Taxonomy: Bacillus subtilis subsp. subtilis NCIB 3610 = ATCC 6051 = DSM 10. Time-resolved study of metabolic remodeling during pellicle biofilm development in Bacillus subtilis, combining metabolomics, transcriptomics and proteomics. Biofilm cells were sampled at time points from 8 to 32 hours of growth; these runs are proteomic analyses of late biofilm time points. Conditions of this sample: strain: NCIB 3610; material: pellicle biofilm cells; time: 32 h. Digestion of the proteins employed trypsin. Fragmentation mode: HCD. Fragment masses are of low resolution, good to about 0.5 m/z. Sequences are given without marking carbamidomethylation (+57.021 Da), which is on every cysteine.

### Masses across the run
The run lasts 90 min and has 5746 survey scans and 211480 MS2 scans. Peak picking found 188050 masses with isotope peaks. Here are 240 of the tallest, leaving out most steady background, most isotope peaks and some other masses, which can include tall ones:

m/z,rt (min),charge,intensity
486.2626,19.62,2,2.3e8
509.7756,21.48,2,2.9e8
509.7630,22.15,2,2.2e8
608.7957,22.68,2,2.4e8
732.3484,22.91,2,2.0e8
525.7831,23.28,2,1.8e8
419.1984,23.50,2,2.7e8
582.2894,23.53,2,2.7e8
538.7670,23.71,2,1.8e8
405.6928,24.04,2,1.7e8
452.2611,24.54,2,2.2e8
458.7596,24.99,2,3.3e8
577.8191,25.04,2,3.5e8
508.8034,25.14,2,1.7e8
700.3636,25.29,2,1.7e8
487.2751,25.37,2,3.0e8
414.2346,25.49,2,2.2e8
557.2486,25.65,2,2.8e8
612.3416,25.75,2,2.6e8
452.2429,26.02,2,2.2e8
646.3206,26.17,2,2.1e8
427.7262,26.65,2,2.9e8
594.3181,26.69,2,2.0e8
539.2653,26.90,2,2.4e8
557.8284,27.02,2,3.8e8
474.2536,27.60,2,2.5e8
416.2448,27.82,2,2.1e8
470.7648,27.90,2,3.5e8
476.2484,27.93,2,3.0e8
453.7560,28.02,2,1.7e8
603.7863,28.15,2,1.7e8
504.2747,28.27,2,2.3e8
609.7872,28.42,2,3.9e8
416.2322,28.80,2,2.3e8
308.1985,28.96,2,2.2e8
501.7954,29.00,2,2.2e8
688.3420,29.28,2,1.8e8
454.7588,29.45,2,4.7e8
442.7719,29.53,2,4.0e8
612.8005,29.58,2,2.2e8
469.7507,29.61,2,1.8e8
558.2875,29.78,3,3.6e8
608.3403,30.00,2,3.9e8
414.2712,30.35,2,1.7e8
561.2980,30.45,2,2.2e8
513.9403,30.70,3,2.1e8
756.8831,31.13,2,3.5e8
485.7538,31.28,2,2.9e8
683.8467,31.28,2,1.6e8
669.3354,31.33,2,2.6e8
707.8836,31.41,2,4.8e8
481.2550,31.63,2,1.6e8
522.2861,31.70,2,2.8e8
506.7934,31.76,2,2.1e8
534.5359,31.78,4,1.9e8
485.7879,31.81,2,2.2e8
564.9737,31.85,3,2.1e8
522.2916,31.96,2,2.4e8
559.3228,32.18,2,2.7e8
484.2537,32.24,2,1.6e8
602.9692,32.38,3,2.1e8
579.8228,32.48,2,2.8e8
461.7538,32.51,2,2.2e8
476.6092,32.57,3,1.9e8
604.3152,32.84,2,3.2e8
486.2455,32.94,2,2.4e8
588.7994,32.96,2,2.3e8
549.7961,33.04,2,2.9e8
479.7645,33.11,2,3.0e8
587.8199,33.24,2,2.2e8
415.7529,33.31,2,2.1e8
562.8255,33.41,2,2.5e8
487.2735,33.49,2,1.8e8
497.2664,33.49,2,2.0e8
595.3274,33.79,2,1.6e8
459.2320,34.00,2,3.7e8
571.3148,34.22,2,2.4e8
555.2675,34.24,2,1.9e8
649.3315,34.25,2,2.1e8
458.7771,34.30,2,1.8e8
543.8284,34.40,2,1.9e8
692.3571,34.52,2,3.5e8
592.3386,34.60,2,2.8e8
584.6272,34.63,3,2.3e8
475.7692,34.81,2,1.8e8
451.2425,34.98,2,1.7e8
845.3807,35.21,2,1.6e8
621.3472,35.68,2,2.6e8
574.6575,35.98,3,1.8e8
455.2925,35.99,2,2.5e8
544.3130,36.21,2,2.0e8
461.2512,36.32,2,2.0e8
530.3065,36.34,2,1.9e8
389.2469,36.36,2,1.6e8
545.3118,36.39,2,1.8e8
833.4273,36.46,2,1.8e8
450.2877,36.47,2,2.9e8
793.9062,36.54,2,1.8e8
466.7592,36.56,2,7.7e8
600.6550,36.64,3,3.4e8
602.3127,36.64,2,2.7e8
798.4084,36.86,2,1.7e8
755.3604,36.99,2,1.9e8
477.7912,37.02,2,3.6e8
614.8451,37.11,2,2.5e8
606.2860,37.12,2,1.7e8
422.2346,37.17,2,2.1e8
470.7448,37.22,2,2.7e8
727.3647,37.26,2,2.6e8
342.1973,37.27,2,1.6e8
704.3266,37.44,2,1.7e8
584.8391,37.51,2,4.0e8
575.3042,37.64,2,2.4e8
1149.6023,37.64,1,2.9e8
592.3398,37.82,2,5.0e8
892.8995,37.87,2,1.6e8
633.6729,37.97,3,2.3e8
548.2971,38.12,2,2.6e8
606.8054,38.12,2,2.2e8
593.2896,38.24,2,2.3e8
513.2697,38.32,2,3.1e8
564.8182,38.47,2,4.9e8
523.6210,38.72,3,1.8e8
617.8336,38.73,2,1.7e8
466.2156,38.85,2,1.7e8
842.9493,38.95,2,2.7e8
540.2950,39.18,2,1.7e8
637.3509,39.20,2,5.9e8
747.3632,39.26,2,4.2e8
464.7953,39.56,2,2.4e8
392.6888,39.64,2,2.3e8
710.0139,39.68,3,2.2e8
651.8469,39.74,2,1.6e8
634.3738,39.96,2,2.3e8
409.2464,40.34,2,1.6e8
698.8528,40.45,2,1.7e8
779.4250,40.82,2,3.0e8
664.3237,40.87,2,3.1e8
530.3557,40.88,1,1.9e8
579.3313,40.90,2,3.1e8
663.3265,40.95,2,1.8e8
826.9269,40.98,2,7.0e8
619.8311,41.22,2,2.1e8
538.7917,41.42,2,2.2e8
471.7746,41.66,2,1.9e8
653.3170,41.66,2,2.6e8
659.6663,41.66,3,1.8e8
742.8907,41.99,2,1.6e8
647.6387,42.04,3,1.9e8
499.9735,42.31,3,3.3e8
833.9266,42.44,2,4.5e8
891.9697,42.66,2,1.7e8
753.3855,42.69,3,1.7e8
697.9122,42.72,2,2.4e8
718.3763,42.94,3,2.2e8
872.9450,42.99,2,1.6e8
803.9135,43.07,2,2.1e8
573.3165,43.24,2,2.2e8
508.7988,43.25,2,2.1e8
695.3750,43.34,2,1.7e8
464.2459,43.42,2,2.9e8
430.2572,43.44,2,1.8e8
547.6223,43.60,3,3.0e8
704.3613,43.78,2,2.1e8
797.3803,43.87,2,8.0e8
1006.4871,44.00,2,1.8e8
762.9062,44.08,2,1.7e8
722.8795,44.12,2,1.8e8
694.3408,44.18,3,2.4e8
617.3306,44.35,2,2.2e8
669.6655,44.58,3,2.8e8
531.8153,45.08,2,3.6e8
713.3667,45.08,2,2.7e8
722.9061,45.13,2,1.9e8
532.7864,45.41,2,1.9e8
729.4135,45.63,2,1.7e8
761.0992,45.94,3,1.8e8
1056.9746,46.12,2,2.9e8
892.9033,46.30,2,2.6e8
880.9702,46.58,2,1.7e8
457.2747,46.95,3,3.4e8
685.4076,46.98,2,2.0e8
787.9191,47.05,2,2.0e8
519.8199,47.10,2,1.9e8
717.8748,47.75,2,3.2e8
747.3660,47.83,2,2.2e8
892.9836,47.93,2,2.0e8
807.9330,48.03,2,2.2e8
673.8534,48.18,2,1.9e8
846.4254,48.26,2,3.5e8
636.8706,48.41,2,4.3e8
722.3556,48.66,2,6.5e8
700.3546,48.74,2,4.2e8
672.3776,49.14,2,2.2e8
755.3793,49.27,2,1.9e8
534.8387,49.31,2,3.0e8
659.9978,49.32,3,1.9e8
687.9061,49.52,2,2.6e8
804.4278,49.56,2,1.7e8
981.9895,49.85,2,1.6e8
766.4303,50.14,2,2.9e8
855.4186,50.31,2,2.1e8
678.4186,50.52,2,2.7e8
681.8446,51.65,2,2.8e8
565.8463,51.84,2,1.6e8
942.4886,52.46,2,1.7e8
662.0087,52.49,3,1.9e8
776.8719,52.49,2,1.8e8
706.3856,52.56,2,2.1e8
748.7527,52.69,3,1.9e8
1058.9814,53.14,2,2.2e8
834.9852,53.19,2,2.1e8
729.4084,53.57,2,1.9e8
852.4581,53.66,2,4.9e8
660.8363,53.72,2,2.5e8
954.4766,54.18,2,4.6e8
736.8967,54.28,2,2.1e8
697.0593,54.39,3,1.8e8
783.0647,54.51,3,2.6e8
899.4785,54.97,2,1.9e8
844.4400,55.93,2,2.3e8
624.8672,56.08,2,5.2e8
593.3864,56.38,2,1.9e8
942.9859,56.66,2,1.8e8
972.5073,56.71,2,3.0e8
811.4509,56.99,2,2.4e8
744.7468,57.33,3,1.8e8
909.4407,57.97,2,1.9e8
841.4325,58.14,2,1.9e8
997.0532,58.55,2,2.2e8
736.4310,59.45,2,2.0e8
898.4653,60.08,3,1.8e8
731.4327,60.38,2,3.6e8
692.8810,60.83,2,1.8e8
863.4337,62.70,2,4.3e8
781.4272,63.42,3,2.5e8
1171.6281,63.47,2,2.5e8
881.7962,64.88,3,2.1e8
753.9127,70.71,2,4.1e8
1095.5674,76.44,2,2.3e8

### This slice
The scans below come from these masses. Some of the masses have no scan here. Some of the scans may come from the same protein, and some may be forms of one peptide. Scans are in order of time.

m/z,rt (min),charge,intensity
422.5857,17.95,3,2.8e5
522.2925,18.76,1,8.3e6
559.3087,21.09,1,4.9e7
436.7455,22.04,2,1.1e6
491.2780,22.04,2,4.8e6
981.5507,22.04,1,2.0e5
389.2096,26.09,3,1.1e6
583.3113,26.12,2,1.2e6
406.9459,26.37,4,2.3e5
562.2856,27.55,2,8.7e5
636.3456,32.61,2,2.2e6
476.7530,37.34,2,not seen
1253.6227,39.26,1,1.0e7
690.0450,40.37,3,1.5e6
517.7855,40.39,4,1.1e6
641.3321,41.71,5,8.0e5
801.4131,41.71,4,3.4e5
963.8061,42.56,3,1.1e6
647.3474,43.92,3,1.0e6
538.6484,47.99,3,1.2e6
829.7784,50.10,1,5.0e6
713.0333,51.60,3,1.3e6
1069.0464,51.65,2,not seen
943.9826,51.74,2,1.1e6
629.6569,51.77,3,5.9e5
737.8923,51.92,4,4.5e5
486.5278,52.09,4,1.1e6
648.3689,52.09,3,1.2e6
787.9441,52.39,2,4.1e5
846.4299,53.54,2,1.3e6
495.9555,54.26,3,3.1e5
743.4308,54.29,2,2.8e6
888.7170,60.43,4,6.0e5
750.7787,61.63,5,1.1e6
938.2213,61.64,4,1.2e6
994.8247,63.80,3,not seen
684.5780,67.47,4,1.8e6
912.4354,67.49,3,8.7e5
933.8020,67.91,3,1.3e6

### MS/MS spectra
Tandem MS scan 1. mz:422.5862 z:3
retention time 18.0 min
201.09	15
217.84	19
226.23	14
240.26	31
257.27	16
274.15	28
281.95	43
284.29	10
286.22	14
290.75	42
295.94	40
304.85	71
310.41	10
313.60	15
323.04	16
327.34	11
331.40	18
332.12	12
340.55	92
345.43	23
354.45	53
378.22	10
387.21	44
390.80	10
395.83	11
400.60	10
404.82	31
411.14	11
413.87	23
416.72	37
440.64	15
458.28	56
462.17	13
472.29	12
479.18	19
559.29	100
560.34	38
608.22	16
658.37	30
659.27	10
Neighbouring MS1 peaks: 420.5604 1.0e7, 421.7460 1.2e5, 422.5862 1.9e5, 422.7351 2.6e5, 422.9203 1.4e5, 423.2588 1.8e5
Peptide: KRGHEVTAIVR - almost certain
Source protein: Uncharacterized protein YwnB (ywnB, P71037)
What each peak is: b4++ 240.26 | y2 274.15 | b5++ 304.85 | b6++ 354.45 | y3 387.21 | b7-H2O++ 395.83 | b7++ 404.82 | parent-H2O+++ 416.72 | b8++ 440.64 | y4 458.28 | b4-NH3 462.17 | b4 479.18 | y5 559.29 | y5 isotope 560.34 | b5 608.22 | y6 658.37 | y6 isotope 659.27

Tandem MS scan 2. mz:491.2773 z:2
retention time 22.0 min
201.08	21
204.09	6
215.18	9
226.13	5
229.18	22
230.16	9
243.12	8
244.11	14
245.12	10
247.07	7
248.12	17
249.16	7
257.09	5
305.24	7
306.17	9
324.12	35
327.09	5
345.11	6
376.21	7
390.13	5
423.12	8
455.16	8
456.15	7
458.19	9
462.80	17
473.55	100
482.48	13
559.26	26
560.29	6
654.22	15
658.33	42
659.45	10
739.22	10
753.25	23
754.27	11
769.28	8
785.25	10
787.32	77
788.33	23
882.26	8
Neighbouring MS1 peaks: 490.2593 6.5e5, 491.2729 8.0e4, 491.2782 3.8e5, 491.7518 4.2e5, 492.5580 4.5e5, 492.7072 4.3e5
Relative to scan 1, this peptide measures about 284.20 Da lighter. The peaks in common include scan 1's y4, y5 and y6. Moved by the same mass: that scan's b5 to 324.12 (b3 here).
Peptide: GHEVTAIVR - almost certain
Source protein: Uncharacterized protein YwnB (ywnB, P71037)
What each peak is: y2-NH3 257.09 | b3-H2O 306.17 | b3 324.12 | b4 423.12 | y4 458.19 | y8++ 462.80 | parent-H2O++ 482.48 | y5 559.26 | y5 isotope 560.29 | y6 658.33 | y6 isotope 659.45 | y7-H2O 769.28 | y7 787.32 | y7 isotope 788.33

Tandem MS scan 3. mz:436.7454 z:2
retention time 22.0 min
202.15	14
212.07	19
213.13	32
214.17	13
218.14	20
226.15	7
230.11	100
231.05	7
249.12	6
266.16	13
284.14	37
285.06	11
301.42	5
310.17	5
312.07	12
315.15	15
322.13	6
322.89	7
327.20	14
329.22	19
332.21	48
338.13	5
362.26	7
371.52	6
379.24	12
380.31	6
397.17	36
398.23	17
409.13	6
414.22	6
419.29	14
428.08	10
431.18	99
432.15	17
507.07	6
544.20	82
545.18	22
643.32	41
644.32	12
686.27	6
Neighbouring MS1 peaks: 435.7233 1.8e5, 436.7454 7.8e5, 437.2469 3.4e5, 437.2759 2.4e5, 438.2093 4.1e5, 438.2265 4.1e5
Peptide: DNVIVNAK - almost certain
Source protein: Uncharacterized protein YwnB (ywnB, P71037)
What each peak is: a2 202.15 | b2-H2O 212.07 | b2-NH3 213.13 | y2 218.14 | b2 230.11 | b3-NH3 312.07 | y3-NH3 315.15 | y6++ 322.13 | b3 329.22 | y3 332.21 | y7++ 379.24 | parent-H2O++ 428.08 | y4 431.18 | y4 isotope 432.15 | y5 544.20 | y5 isotope 545.18 | y6 643.32 | y6 isotope 644.32

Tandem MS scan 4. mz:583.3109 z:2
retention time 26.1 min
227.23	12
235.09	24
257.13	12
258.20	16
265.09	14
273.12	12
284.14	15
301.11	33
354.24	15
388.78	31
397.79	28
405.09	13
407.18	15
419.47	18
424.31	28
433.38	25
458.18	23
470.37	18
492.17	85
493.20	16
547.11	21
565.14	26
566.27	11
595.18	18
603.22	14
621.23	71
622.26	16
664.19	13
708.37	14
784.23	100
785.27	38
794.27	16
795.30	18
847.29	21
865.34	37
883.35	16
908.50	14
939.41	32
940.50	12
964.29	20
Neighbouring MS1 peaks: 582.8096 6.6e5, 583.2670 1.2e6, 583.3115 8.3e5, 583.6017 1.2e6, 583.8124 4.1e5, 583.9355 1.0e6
Peptide: IIACLHGPER - highly likely
Source protein: Transcription repressor NadR (nadR, P39667)
What each peak is: b2 227.23 | y4 or b4 458.18 | y8++ 470.37 | y5 595.18 | y6 or b6 708.37 | y8 939.41 | y8 isotope 940.50

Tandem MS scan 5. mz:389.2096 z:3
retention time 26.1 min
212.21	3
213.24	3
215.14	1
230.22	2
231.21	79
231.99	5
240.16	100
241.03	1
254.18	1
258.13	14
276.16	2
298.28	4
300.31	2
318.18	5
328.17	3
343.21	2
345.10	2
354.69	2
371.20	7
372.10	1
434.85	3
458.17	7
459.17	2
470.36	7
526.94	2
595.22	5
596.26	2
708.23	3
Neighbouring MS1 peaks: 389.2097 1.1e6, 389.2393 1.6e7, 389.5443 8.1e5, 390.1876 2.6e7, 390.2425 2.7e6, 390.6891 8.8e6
Peptide: IIACLHGPER - highly likely
Source protein: Transcription repressor NadR (nadR, P39667)
What each peak is: y7++ 434.85 | y8++ 470.36 | y5 595.22 | y5 isotope 596.26

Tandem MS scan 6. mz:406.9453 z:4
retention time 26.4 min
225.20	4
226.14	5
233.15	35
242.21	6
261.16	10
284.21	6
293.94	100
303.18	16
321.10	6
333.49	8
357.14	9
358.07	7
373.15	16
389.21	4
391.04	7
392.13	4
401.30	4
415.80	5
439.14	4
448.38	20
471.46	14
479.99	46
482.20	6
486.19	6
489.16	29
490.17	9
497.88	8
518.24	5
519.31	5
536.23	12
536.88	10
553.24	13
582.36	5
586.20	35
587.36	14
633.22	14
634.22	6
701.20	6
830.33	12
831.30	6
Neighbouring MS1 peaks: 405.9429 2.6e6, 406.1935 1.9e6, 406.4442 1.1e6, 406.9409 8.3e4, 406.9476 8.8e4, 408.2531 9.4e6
Peptide: no reliable match

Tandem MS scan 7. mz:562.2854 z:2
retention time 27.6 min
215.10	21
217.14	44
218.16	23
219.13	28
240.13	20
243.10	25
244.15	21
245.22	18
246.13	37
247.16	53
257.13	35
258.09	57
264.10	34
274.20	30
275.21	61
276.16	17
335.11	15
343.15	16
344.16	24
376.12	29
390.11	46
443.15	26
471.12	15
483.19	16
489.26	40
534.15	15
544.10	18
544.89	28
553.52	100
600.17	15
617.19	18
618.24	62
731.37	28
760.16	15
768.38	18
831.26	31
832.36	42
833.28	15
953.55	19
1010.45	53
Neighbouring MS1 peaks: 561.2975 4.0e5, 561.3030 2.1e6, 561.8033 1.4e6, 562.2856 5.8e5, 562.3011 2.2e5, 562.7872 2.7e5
Peptide: QYTLEVDQK - almost certain
Source protein: HTH-type transcriptional regulator LrpC (lrpC, P96582)
What each peak is: y2-H2O 257.13 | y2-NH3 258.09 | a2 264.10 | b2-H2O 274.20 | y2 275.21 | b3-NH3 376.12 | y3 390.11 | y4 489.26 | parent-H2O++ 553.52 | b5-H2O 617.19 | y5 618.24 | y6 731.37 | y7 832.36 | y7 isotope 833.28

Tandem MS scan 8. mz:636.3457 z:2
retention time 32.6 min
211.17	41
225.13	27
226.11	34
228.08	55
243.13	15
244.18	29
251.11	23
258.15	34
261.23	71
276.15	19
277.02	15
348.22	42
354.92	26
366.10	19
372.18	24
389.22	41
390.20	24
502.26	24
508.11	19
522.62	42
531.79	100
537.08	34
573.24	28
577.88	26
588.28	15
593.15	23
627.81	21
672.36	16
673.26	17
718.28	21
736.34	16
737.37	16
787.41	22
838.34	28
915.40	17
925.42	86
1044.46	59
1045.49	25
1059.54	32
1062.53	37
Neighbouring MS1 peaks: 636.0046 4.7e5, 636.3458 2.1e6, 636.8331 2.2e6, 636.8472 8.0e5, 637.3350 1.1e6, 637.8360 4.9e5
Peptide: VQEQDVAILEK - almost certain
Source protein: Uncharacterized protein YwnB (ywnB, P71037)
What each peak is: b2 228.08 | y2 276.15 | y3-NH3 372.18 | y3 389.22 | y4 502.26 | y9++ 522.62 | y5 573.24 | y10-H2O++ 577.88 | y6 672.36 | y7 787.41 | y8 915.40 | y9 1044.46 | y9 isotope 1045.49

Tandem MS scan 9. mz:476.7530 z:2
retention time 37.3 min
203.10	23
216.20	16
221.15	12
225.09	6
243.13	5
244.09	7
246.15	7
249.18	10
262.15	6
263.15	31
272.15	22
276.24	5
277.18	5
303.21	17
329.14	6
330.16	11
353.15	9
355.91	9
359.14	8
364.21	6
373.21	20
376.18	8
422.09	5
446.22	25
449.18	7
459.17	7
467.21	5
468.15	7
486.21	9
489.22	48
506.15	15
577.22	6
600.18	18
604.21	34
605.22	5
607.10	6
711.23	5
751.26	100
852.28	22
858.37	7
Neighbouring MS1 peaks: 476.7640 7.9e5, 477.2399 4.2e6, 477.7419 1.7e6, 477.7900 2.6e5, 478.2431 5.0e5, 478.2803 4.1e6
Peptide: no peptide assigned

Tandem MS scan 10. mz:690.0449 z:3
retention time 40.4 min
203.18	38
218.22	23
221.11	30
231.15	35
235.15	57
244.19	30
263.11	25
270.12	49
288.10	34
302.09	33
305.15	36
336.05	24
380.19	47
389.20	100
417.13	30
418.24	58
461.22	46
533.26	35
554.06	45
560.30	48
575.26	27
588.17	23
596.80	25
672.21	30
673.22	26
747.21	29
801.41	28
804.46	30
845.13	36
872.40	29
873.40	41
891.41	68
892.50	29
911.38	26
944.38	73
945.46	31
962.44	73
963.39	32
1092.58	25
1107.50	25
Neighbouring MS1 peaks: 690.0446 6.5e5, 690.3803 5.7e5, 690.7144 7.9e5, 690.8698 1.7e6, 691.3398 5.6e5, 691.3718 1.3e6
Peptide: IEHPVYGDLTAAIQVGTRK - highly likely
Source protein: Transcription repressor NadR (nadR, P39667)
What each peak is: y4++ 231.15 | b3 380.19 | y4 461.22 | y5 560.30 | y14++ 747.21 | y7 801.41 | b15++ 804.46 | y16++ 845.13 | y8 872.40 | b8 911.38 | b10-H2O 1107.50

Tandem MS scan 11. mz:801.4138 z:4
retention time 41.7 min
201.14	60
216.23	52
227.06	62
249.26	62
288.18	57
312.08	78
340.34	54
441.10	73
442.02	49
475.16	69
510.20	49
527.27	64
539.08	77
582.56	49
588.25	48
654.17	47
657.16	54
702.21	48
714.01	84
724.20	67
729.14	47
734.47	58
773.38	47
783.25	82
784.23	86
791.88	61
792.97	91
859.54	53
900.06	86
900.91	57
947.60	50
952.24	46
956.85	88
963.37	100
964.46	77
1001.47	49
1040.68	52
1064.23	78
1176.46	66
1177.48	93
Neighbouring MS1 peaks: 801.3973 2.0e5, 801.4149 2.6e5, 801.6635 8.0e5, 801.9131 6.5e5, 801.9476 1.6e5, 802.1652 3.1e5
Peptide: KINSTNAAYLSQLTDGVHLHTLTAPDEHR - highly likely
Source protein: Transcription repressor NadR (nadR, P39667)
What each peak is: y2 312.08 | y3 441.10 | y6 724.20 | y14++ 791.88 | y16++ 900.06 | y17++ 956.85 | b9 963.37 | b9 isotope 964.46 | y19++ 1064.23 | y10 1176.46

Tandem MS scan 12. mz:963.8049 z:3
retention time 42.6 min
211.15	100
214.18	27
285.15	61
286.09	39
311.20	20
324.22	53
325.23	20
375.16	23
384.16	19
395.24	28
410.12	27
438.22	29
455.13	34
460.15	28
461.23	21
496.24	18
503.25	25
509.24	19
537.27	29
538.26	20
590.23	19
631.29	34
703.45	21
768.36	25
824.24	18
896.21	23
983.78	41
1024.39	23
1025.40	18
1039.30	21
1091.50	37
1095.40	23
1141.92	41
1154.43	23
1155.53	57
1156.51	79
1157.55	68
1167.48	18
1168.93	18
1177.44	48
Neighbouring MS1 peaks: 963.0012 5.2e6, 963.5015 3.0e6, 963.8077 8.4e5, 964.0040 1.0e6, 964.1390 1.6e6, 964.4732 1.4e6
Peptide: NVPIIATSQGYVYMDAAAQQHQQAER - almost certain
Source protein: Transcription repressor NadR (nadR, P39667)
What each peak is: b2 214.18 | b3 311.20 | y3 375.16 | y4 503.25 | b5 537.27 | y5 631.29 | y6 768.36 | y14++ 824.24 | y17++ 983.78 | y8 1024.39 | y8 isotope 1025.40 | y9 1095.40 | y20++ 1141.92 | y21++ 1177.44

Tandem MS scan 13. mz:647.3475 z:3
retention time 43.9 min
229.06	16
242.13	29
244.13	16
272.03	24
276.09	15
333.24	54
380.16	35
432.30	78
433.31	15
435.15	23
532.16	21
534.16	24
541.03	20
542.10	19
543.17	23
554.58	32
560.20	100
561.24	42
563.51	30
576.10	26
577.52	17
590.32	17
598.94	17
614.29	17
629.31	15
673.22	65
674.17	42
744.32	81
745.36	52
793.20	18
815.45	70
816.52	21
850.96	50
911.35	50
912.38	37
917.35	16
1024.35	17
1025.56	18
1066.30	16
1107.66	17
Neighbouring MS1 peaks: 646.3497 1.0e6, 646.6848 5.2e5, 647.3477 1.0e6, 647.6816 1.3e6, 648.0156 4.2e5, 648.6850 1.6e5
Relative to scan 10, the neutral mass is about 128.09 Da lighter. Recurring here: scan 10's b3 and b8. Shifted by that mass: scan 10's y4 to 333.24 (y3 here), y5 to 432.30 (y4 here), y7 to 673.22 (y6 here), y8 to 744.32 (y7 here).
Peptide: IEHPVYGDLTAAIQVGTR - almost certain
Source protein: Transcription repressor NadR (nadR, P39667)
What each peak is: y2 276.09 | y3 333.24 | b3 380.16 | y4 432.30 | y4 isotope 433.31 | y5-NH3 543.17 | y5 560.20 | y5 isotope 561.24 | b10++ 563.51 | b5 576.10 | b11++ 598.94 | y6 673.22 | y7 744.32 | y8 815.45 | y8 isotope 816.52 | b8 911.35 | b8 isotope 912.38 | b9 1024.35

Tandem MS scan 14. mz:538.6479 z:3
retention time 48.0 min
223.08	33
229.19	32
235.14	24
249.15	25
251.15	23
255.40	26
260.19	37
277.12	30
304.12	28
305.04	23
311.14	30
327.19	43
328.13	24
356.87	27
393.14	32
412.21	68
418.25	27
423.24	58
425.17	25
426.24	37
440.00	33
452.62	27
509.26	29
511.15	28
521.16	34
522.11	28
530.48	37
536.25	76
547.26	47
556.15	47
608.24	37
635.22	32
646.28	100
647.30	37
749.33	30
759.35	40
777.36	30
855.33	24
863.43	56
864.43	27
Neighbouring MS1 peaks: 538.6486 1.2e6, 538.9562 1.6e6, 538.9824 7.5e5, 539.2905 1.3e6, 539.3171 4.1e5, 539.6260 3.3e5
Peptide: KLGLPVSCIVEATVK - almost certain
Source protein: HTH-type transcriptional regulator LrpC (lrpC, P96582)
What each peak is: b5++ 255.40 | b4 412.21 | y4 418.25 | b5 509.26 | y5 547.26 | b6 608.24 | y6 646.28 | y6 isotope 647.30 | y7 759.35 | b8 855.33

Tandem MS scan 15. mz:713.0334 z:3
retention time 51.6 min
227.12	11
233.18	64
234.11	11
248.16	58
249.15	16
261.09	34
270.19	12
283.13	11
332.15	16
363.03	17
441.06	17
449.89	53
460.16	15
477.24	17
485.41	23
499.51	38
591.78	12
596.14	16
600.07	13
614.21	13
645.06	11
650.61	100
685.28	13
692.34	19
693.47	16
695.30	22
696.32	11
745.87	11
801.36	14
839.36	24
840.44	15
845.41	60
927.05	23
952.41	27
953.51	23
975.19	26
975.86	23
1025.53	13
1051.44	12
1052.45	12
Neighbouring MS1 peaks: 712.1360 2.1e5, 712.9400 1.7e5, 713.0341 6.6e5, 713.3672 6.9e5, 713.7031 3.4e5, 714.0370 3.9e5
Peptide: TSPYAQTVTHVIFSEIDTK - almost certain
Source protein: HTH-type transcriptional regulator LrpC (lrpC, P96582)
What each peak is: y2 248.16 | y3 363.03 | y17+++ 650.61 | y6 692.34 | y12++ 695.30 | y13++ 745.87 | y7 839.36 | y7 isotope 840.44 | y15++ 845.41 | y8 952.41 | y17++ 975.19 | y9 1051.44

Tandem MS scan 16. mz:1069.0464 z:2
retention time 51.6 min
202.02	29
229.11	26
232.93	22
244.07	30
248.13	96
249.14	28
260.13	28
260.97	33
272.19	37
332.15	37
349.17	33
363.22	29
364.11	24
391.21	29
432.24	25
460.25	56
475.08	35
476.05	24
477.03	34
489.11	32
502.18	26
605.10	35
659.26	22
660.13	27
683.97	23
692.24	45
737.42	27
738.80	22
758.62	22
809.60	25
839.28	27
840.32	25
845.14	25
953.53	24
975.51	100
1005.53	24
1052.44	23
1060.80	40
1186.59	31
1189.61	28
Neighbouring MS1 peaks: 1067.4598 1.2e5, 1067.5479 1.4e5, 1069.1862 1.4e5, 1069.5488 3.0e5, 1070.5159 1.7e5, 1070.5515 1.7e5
Same neutral mass as scan 15, in a different charge state and at about the same time. Shared peaks include that scan's y2, y3, y6, y7 and y15++.
Peptide: TSPYAQTVTHVIFSEIDTK - highly likely
Source protein: HTH-type transcriptional regulator LrpC (lrpC, P96582)
What each peak is: y2 248.13 | y3 363.22 | b5-H2O 502.18 | y5 605.10 | y6 692.24 | y14++ 809.60 | y7 839.28 | y15++ 845.14 | parent-NH3++ 1060.80

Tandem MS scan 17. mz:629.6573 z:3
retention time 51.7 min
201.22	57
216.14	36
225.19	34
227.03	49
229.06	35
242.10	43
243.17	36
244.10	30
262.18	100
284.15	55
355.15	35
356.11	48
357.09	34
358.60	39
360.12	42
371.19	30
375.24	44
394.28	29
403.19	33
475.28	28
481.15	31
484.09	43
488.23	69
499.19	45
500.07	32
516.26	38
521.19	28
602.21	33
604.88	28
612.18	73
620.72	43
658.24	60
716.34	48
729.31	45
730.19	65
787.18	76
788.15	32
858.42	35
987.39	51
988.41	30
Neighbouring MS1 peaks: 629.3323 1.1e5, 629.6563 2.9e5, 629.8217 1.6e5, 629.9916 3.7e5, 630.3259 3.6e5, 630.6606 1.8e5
Peptide: IDQACQALEEAGILIKD - almost certain
Source protein: Transcription repressor NadR (nadR, P39667)
What each peak is: b2 229.06 | y2 262.18 | y3 375.24 | b7++ 394.28 | y4 488.23 | y6 658.24 | b6 716.34 | y7 729.31 | y13++ 730.19 | b7 787.18 | b7 isotope 788.15 | y8 858.42 | y9 987.39 | y9 isotope 988.41

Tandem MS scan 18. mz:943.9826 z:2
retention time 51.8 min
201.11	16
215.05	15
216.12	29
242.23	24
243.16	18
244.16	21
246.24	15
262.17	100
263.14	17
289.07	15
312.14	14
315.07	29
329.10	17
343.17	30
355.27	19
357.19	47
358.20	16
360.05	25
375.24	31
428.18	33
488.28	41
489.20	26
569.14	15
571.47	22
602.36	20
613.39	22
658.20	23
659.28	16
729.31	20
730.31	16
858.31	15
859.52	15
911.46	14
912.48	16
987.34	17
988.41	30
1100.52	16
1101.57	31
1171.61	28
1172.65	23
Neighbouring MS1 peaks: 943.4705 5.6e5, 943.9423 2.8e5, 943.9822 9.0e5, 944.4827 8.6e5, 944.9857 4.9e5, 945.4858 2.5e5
Same neutral mass as scan 17, at another charge and at about the same time. Recurring here: that scan's y2, y3, y4, y7 and y8.
Peptide: IDQACQALEEAGILIKD - almost certain
Source protein: Transcription repressor NadR (nadR, P39667)
What each peak is: a2 201.11 | y2-H2O 244.16 | y2 262.17 | a3 329.10 | b3 357.19 | y3 375.24 | b4 428.18 | y4 488.28 | y7 729.31 | y8 858.31 | y10 1100.52 | y11 1171.61 | y11 isotope 1172.65

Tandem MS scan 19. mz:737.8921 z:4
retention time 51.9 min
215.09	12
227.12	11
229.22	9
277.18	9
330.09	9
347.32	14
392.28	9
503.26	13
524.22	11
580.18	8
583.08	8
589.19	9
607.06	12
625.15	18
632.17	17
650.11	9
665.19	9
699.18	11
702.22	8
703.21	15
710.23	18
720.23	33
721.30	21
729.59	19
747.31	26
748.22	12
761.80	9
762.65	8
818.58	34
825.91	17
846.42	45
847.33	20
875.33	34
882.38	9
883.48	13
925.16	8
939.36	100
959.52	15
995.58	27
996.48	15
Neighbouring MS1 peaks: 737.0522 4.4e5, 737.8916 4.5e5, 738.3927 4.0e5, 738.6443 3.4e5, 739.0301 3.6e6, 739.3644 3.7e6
Peptide: IIACLHGPERTEEELQLIVDEGVTVK - highly likely
Source protein: Transcription repressor NadR (nadR, P39667)
What each peak is: b2 227.12 | y3 347.32 | y5 503.26 | y6 632.17 | y7 747.31 | y7 isotope 748.22 | b14++ 818.58 | y8 846.42 | y8 isotope 847.33 | b15++ 875.33 | b16++ 939.36 | y9 959.52 | b17++ 995.58

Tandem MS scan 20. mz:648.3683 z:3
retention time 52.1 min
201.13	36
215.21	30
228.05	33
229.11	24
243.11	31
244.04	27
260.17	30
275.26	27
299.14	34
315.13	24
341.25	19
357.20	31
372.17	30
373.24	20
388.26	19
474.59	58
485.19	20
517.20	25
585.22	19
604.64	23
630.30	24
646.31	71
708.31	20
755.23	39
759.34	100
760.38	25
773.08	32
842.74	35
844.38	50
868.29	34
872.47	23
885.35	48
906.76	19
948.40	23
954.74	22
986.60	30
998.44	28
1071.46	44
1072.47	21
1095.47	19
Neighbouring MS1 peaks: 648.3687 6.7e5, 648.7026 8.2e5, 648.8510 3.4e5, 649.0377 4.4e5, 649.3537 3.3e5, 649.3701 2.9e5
Peptide: MKLDQIDLNIIEELKK - almost certain
Source protein: HTH-type transcriptional regulator LrpC (lrpC, P96582)
What each peak is: b2-NH3 243.11 | b2 260.17 | y2 275.26 | y3 388.26 | y4 517.20 | y15+++ 604.64 | y5 646.31 | y6 759.34 | y6 isotope 760.38 | y14++ 842.74 | b7 844.38 | y7 872.47 | y15++ 906.76 | y8 986.60 | b9 1071.46 | b9 isotope 1072.47

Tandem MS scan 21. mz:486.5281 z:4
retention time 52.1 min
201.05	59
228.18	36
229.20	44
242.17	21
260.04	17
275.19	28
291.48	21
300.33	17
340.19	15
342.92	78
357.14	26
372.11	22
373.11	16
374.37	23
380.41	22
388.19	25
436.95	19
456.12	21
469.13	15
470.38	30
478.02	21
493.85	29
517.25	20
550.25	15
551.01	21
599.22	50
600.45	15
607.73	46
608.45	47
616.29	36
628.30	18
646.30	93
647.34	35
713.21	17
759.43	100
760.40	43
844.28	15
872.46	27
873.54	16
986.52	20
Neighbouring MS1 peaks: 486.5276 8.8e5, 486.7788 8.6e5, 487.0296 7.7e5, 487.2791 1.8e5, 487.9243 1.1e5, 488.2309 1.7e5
Same neutral mass as scan 20, at another charge and at about the same time. Shared peaks include scan 20's b7, y2, y3, y4, y5, y6, y7 and y8.
Peptide: MKLDQIDLNIIEELKK - almost certain
Source protein: HTH-type transcriptional regulator LrpC (lrpC, P96582)
What each peak is: b2-H2O 242.17 | b2 260.04 | y2 275.19 | y6++ 380.41 | y3 388.19 | y7++ 436.95 | b8-H2O++ 470.38 | y8++ 493.85 | y4 517.25 | y9++ 550.25 | y10++ 607.73 | b5 616.29 | y5-H2O 628.30 | y5 646.30 | y5 isotope 647.34 | y6 759.43 | y6 isotope 760.40 | b7 844.28 | y7 872.46 | y7 isotope 873.54 | y8 986.52

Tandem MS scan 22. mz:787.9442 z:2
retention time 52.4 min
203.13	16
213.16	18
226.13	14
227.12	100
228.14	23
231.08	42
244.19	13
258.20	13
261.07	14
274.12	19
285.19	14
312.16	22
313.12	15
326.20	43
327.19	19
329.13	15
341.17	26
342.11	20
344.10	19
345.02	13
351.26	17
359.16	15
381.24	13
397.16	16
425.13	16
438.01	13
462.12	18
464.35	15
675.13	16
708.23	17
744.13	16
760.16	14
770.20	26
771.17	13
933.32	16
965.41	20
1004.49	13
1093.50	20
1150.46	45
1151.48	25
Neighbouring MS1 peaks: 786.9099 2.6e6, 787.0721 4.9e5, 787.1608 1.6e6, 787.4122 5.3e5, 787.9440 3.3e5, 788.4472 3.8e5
Peptide: LLVVGGAGSLFVDEAK - highly likely
Source protein: Uncharacterized protein YwnB (ywnB, P71037)
What each peak is: b2 227.12 | b3 326.20 | y3-H2O 329.13 | a4 397.16 | b4 425.13 | y4 462.12 | b5-H2O 464.35 | y6 708.23 | y9 965.41 | y11 1093.50 | y12 1150.46 | y12 isotope 1151.48

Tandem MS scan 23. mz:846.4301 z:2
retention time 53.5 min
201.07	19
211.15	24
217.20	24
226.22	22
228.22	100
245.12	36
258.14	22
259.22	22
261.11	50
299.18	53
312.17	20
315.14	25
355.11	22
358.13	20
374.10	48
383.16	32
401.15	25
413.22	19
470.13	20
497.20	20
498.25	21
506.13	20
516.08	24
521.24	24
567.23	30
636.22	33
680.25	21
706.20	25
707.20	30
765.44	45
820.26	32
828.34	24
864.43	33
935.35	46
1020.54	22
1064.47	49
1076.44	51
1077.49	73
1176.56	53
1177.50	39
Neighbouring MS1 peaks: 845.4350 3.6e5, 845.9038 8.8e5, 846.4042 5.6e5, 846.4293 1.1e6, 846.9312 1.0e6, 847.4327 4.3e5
Peptide: INAESLEAVEDFINK - almost certain
Source protein: HTH-type transcriptional regulator LrpC (lrpC, P96582)
What each peak is: b2-NH3 211.15 | b2 228.22 | y2 261.11 | b3 299.18 | y3 374.10 | b5-H2O 497.20 | b5-NH3 498.25 | y4 521.24 | y5 636.22 | y6 765.44 | b8 828.34 | y7 864.43 | y8 935.35 | y9 1064.47

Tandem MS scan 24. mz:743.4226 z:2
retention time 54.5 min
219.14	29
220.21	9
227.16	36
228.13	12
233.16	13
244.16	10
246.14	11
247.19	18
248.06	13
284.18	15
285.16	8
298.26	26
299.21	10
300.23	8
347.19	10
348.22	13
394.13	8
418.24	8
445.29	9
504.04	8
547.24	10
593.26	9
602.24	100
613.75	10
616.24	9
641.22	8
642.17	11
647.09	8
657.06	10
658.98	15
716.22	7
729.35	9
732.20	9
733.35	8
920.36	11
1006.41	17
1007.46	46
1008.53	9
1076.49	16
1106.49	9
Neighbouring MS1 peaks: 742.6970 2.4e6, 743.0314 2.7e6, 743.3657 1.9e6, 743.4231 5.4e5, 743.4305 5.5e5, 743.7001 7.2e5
Relative to scan 14, the neutral mass is about 128.09 Da lighter. Recurring here: that scan's y4 and y5. Moved by the same mass: that scan's b4 to 284.18 (b3 here).
Peptide: LGLPVSCIVEATVK - highly likely
Source protein: HTH-type transcriptional regulator LrpC (lrpC, P96582)
What each peak is: y2 246.14 | b3 284.18 | y3 347.19 | y4 418.24 | y9++ 504.04 | y5 547.24 | y11++ 602.24 | y9 1006.41

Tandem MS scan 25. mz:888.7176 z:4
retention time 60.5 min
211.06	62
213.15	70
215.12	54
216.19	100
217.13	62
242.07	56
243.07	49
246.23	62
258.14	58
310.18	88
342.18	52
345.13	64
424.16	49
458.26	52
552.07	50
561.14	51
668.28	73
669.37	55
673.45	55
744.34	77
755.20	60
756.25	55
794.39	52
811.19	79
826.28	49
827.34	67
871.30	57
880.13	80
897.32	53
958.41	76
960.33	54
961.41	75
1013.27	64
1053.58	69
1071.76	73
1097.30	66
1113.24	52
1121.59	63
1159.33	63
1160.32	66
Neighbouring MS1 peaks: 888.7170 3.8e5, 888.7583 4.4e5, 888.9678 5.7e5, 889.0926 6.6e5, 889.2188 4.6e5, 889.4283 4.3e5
Peptide: no confident match

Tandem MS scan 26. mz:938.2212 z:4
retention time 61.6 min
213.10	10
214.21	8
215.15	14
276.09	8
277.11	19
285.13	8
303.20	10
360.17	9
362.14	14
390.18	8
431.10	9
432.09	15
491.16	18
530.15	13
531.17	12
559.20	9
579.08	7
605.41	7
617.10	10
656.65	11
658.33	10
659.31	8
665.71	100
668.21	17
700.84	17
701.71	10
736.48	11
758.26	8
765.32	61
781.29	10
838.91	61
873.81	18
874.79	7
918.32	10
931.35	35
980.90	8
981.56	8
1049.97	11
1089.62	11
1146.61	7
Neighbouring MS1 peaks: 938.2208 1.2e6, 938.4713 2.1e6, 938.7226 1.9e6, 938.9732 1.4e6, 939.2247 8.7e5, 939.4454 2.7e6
Peptide: DVFELTAEDIKPFDAVVNAFGAAPGQEHLHVEAGR - almost certain
Source protein: Uncharacterized protein YwnB (ywnB, P71037)
What each peak is: b2 or y2-NH3 215.15 | y3-H2O 285.13 | y3 303.20 | b3 362.14 | y4 432.09 | b4 491.16 | y12++ 665.71 | y6 668.21 | y13++ 700.84 | y14++ 736.48 | b7-H2O 758.26 | y15++ 765.32 | y7 781.29 | y16++ 838.91 | y17++ 873.81 | y8 918.32 | y18++ 931.35 | y19++ 980.90

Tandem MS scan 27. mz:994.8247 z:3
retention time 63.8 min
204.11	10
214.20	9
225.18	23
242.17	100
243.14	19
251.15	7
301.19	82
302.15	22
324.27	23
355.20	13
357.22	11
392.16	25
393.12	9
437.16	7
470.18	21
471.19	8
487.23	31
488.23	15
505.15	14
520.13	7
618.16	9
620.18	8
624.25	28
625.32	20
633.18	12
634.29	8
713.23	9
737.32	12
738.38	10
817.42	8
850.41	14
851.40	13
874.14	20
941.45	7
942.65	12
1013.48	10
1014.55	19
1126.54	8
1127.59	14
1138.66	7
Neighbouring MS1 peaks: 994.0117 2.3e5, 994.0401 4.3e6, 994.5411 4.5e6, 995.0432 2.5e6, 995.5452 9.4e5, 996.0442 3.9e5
Peptide: not identified

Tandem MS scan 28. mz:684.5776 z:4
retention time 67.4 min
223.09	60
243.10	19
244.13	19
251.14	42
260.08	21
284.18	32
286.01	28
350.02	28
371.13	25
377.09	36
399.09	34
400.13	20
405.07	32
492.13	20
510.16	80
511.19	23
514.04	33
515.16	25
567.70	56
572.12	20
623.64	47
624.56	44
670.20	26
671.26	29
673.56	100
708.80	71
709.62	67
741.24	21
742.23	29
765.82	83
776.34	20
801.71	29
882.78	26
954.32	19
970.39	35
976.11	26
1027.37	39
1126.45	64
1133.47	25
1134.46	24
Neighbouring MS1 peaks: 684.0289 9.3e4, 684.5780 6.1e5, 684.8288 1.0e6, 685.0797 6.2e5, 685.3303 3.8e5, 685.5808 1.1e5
Peptide: GDSYISYADYAIAVLDELEHPEHK - highly likely
Source protein: Uncharacterized protein YwnB (ywnB, P71037)
What each peak is: b3 260.08 | y2 284.18 | b4-H2O 405.07 | y4-H2O 492.13 | y4 510.16 | y4 isotope 511.19 | y11++ 673.56 | y12++ 708.80 | y13++ 765.82 | y6 776.34 | y15++ 882.78 | b9-H2O 954.32 | y9 1133.47

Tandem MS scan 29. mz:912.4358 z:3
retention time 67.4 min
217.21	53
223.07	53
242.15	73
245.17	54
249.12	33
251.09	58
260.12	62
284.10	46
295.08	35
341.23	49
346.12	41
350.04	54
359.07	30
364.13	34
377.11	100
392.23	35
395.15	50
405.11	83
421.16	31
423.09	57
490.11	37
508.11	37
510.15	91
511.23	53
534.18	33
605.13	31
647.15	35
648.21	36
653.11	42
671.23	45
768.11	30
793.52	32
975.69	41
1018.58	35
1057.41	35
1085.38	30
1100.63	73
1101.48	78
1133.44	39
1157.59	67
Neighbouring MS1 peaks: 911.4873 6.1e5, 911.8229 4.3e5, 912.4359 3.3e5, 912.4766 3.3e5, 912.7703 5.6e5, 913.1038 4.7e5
The same neutral mass as scan 28, in a different charge state and at about the same time. Shared peaks include that scan's b3, y2, y4 and y9.
Peptide: GDSYISYADYAIAVLDELEHPEHK - highly likely
Source protein: Uncharacterized protein YwnB (ywnB, P71037)
What each peak is: b3 260.12 | y2 284.10 | b4-H2O 405.11 | b4 423.09 | y4 510.15 | y5 647.15 | y17++ 975.69 | y8 1018.58 | y18++ 1057.41 | y19++ 1100.63 | y9 1133.44

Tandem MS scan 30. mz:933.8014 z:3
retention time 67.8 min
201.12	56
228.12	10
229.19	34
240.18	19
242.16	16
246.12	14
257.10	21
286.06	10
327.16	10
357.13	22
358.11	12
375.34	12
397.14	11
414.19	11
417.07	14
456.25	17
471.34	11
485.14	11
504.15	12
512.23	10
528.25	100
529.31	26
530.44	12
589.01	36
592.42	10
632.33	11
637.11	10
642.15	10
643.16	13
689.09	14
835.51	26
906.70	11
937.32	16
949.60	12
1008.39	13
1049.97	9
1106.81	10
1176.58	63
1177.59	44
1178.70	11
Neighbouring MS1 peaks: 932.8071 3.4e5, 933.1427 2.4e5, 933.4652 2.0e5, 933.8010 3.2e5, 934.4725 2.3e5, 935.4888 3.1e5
Peptide: DLQQTDSISWTFLSPAAFFDPAGKR with an M+1 precursor - almost certain
Source protein: Uncharacterized protein YwnB (ywnB, P71037)
What each peak is: a2 201.12 | b2 229.19 | y2-NH3 286.06 | b3 357.13 | y4-NH3 414.19 | b4 485.14 | y5 528.25 | y5 isotope 529.31 | y11++ 589.01 | y12++ 632.33 | y6 643.16 | y13++ 689.09 | y8 937.32 | y17++ 949.60 | y9 1008.39 | y19++ 1049.97 | y20++ 1106.81 | y11 1176.58 | y11 isotope 1177.59

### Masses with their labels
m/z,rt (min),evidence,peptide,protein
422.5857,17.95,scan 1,KRGHEVTAIVR,ywnB
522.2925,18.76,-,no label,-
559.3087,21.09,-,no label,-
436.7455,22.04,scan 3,DNVIVNAK,ywnB
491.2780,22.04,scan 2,GHEVTAIVR,ywnB
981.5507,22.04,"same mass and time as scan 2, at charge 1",GHEVTAIVR,ywnB
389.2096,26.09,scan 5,IIACLHGPER,nadR
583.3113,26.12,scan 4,IIACLHGPER,nadR
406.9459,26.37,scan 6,no label,-
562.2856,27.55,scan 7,QYTLEVDQK,lrpC
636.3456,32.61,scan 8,VQEQDVAILEK,ywnB
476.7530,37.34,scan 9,no label,-
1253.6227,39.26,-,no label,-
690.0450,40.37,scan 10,IEHPVYGDLTAAIQVGTRK,nadR
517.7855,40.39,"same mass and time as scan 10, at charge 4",IEHPVYGDLTAAIQVGTRK,nadR
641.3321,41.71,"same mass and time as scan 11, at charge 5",KINSTNAAYLSQLTDGVHLHTLTAPDEHR,nadR
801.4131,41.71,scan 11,KINSTNAAYLSQLTDGVHLHTLTAPDEHR,nadR
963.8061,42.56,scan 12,NVPIIATSQGYVYMDAAAQQHQQAER,nadR
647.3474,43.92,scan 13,IEHPVYGDLTAAIQVGTR,nadR
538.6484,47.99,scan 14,KLGLPVSCIVEATVK,lrpC
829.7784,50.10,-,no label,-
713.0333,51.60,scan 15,TSPYAQTVTHVIFSEIDTK,lrpC
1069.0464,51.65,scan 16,TSPYAQTVTHVIFSEIDTK,lrpC
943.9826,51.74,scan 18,IDQACQALEEAGILIKD,nadR
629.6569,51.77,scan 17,IDQACQALEEAGILIKD,nadR
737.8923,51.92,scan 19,IIACLHGPERTEEELQLIVDEGVTVK,nadR
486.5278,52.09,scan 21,MKLDQIDLNIIEELKK,lrpC
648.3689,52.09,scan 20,MKLDQIDLNIIEELKK,lrpC
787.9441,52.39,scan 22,LLVVGGAGSLFVDEAK,ywnB
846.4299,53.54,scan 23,INAESLEAVEDFINK,lrpC
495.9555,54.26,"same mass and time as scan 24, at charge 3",LGLPVSCIVEATVK,lrpC
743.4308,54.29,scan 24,LGLPVSCIVEATVK,lrpC
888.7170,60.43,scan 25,no label,-
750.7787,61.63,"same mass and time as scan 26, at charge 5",DVFELTAEDIKPFDAVVNAFGAAPGQEHLHVEAGR,ywnB
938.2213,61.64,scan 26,DVFELTAEDIKPFDAVVNAFGAAPGQEHLHVEAGR,ywnB
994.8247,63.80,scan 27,no label,-
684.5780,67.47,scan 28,GDSYISYADYAIAVLDELEHPEHK,ywnB
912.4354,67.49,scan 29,GDSYISYADYAIAVLDELEHPEHK,ywnB
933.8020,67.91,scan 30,DLQQTDSISWTFLSPAAFFDPAGKR with an M+1 precursor,ywnB

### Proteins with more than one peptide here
- Scans 1, 2, 3, 8, 22, 26, 28, 29 and 30: 8 peptides of Uncharacterized protein YwnB (ywnB, P71037). These scans cover residues 22-32, 37-82, 96-111, 138-162 and 171-202 of its 213 residues.
- Scans 4, 5, 10, 11, 12, 13, 17, 18 and 19: 7 peptides of Transcription repressor NadR (nadR, P39667). These scans cover residues 54-105, 109-127 and 135-180 of its 180 residues.
- Scans 7, 14, 15, 16, 20, 21, 23 and 24: 6 peptides of HTH-type transcriptional regulator LrpC (lrpC, P96582). These scans cover residues 1-16, 51-74 and 107-140 of its 144 residues.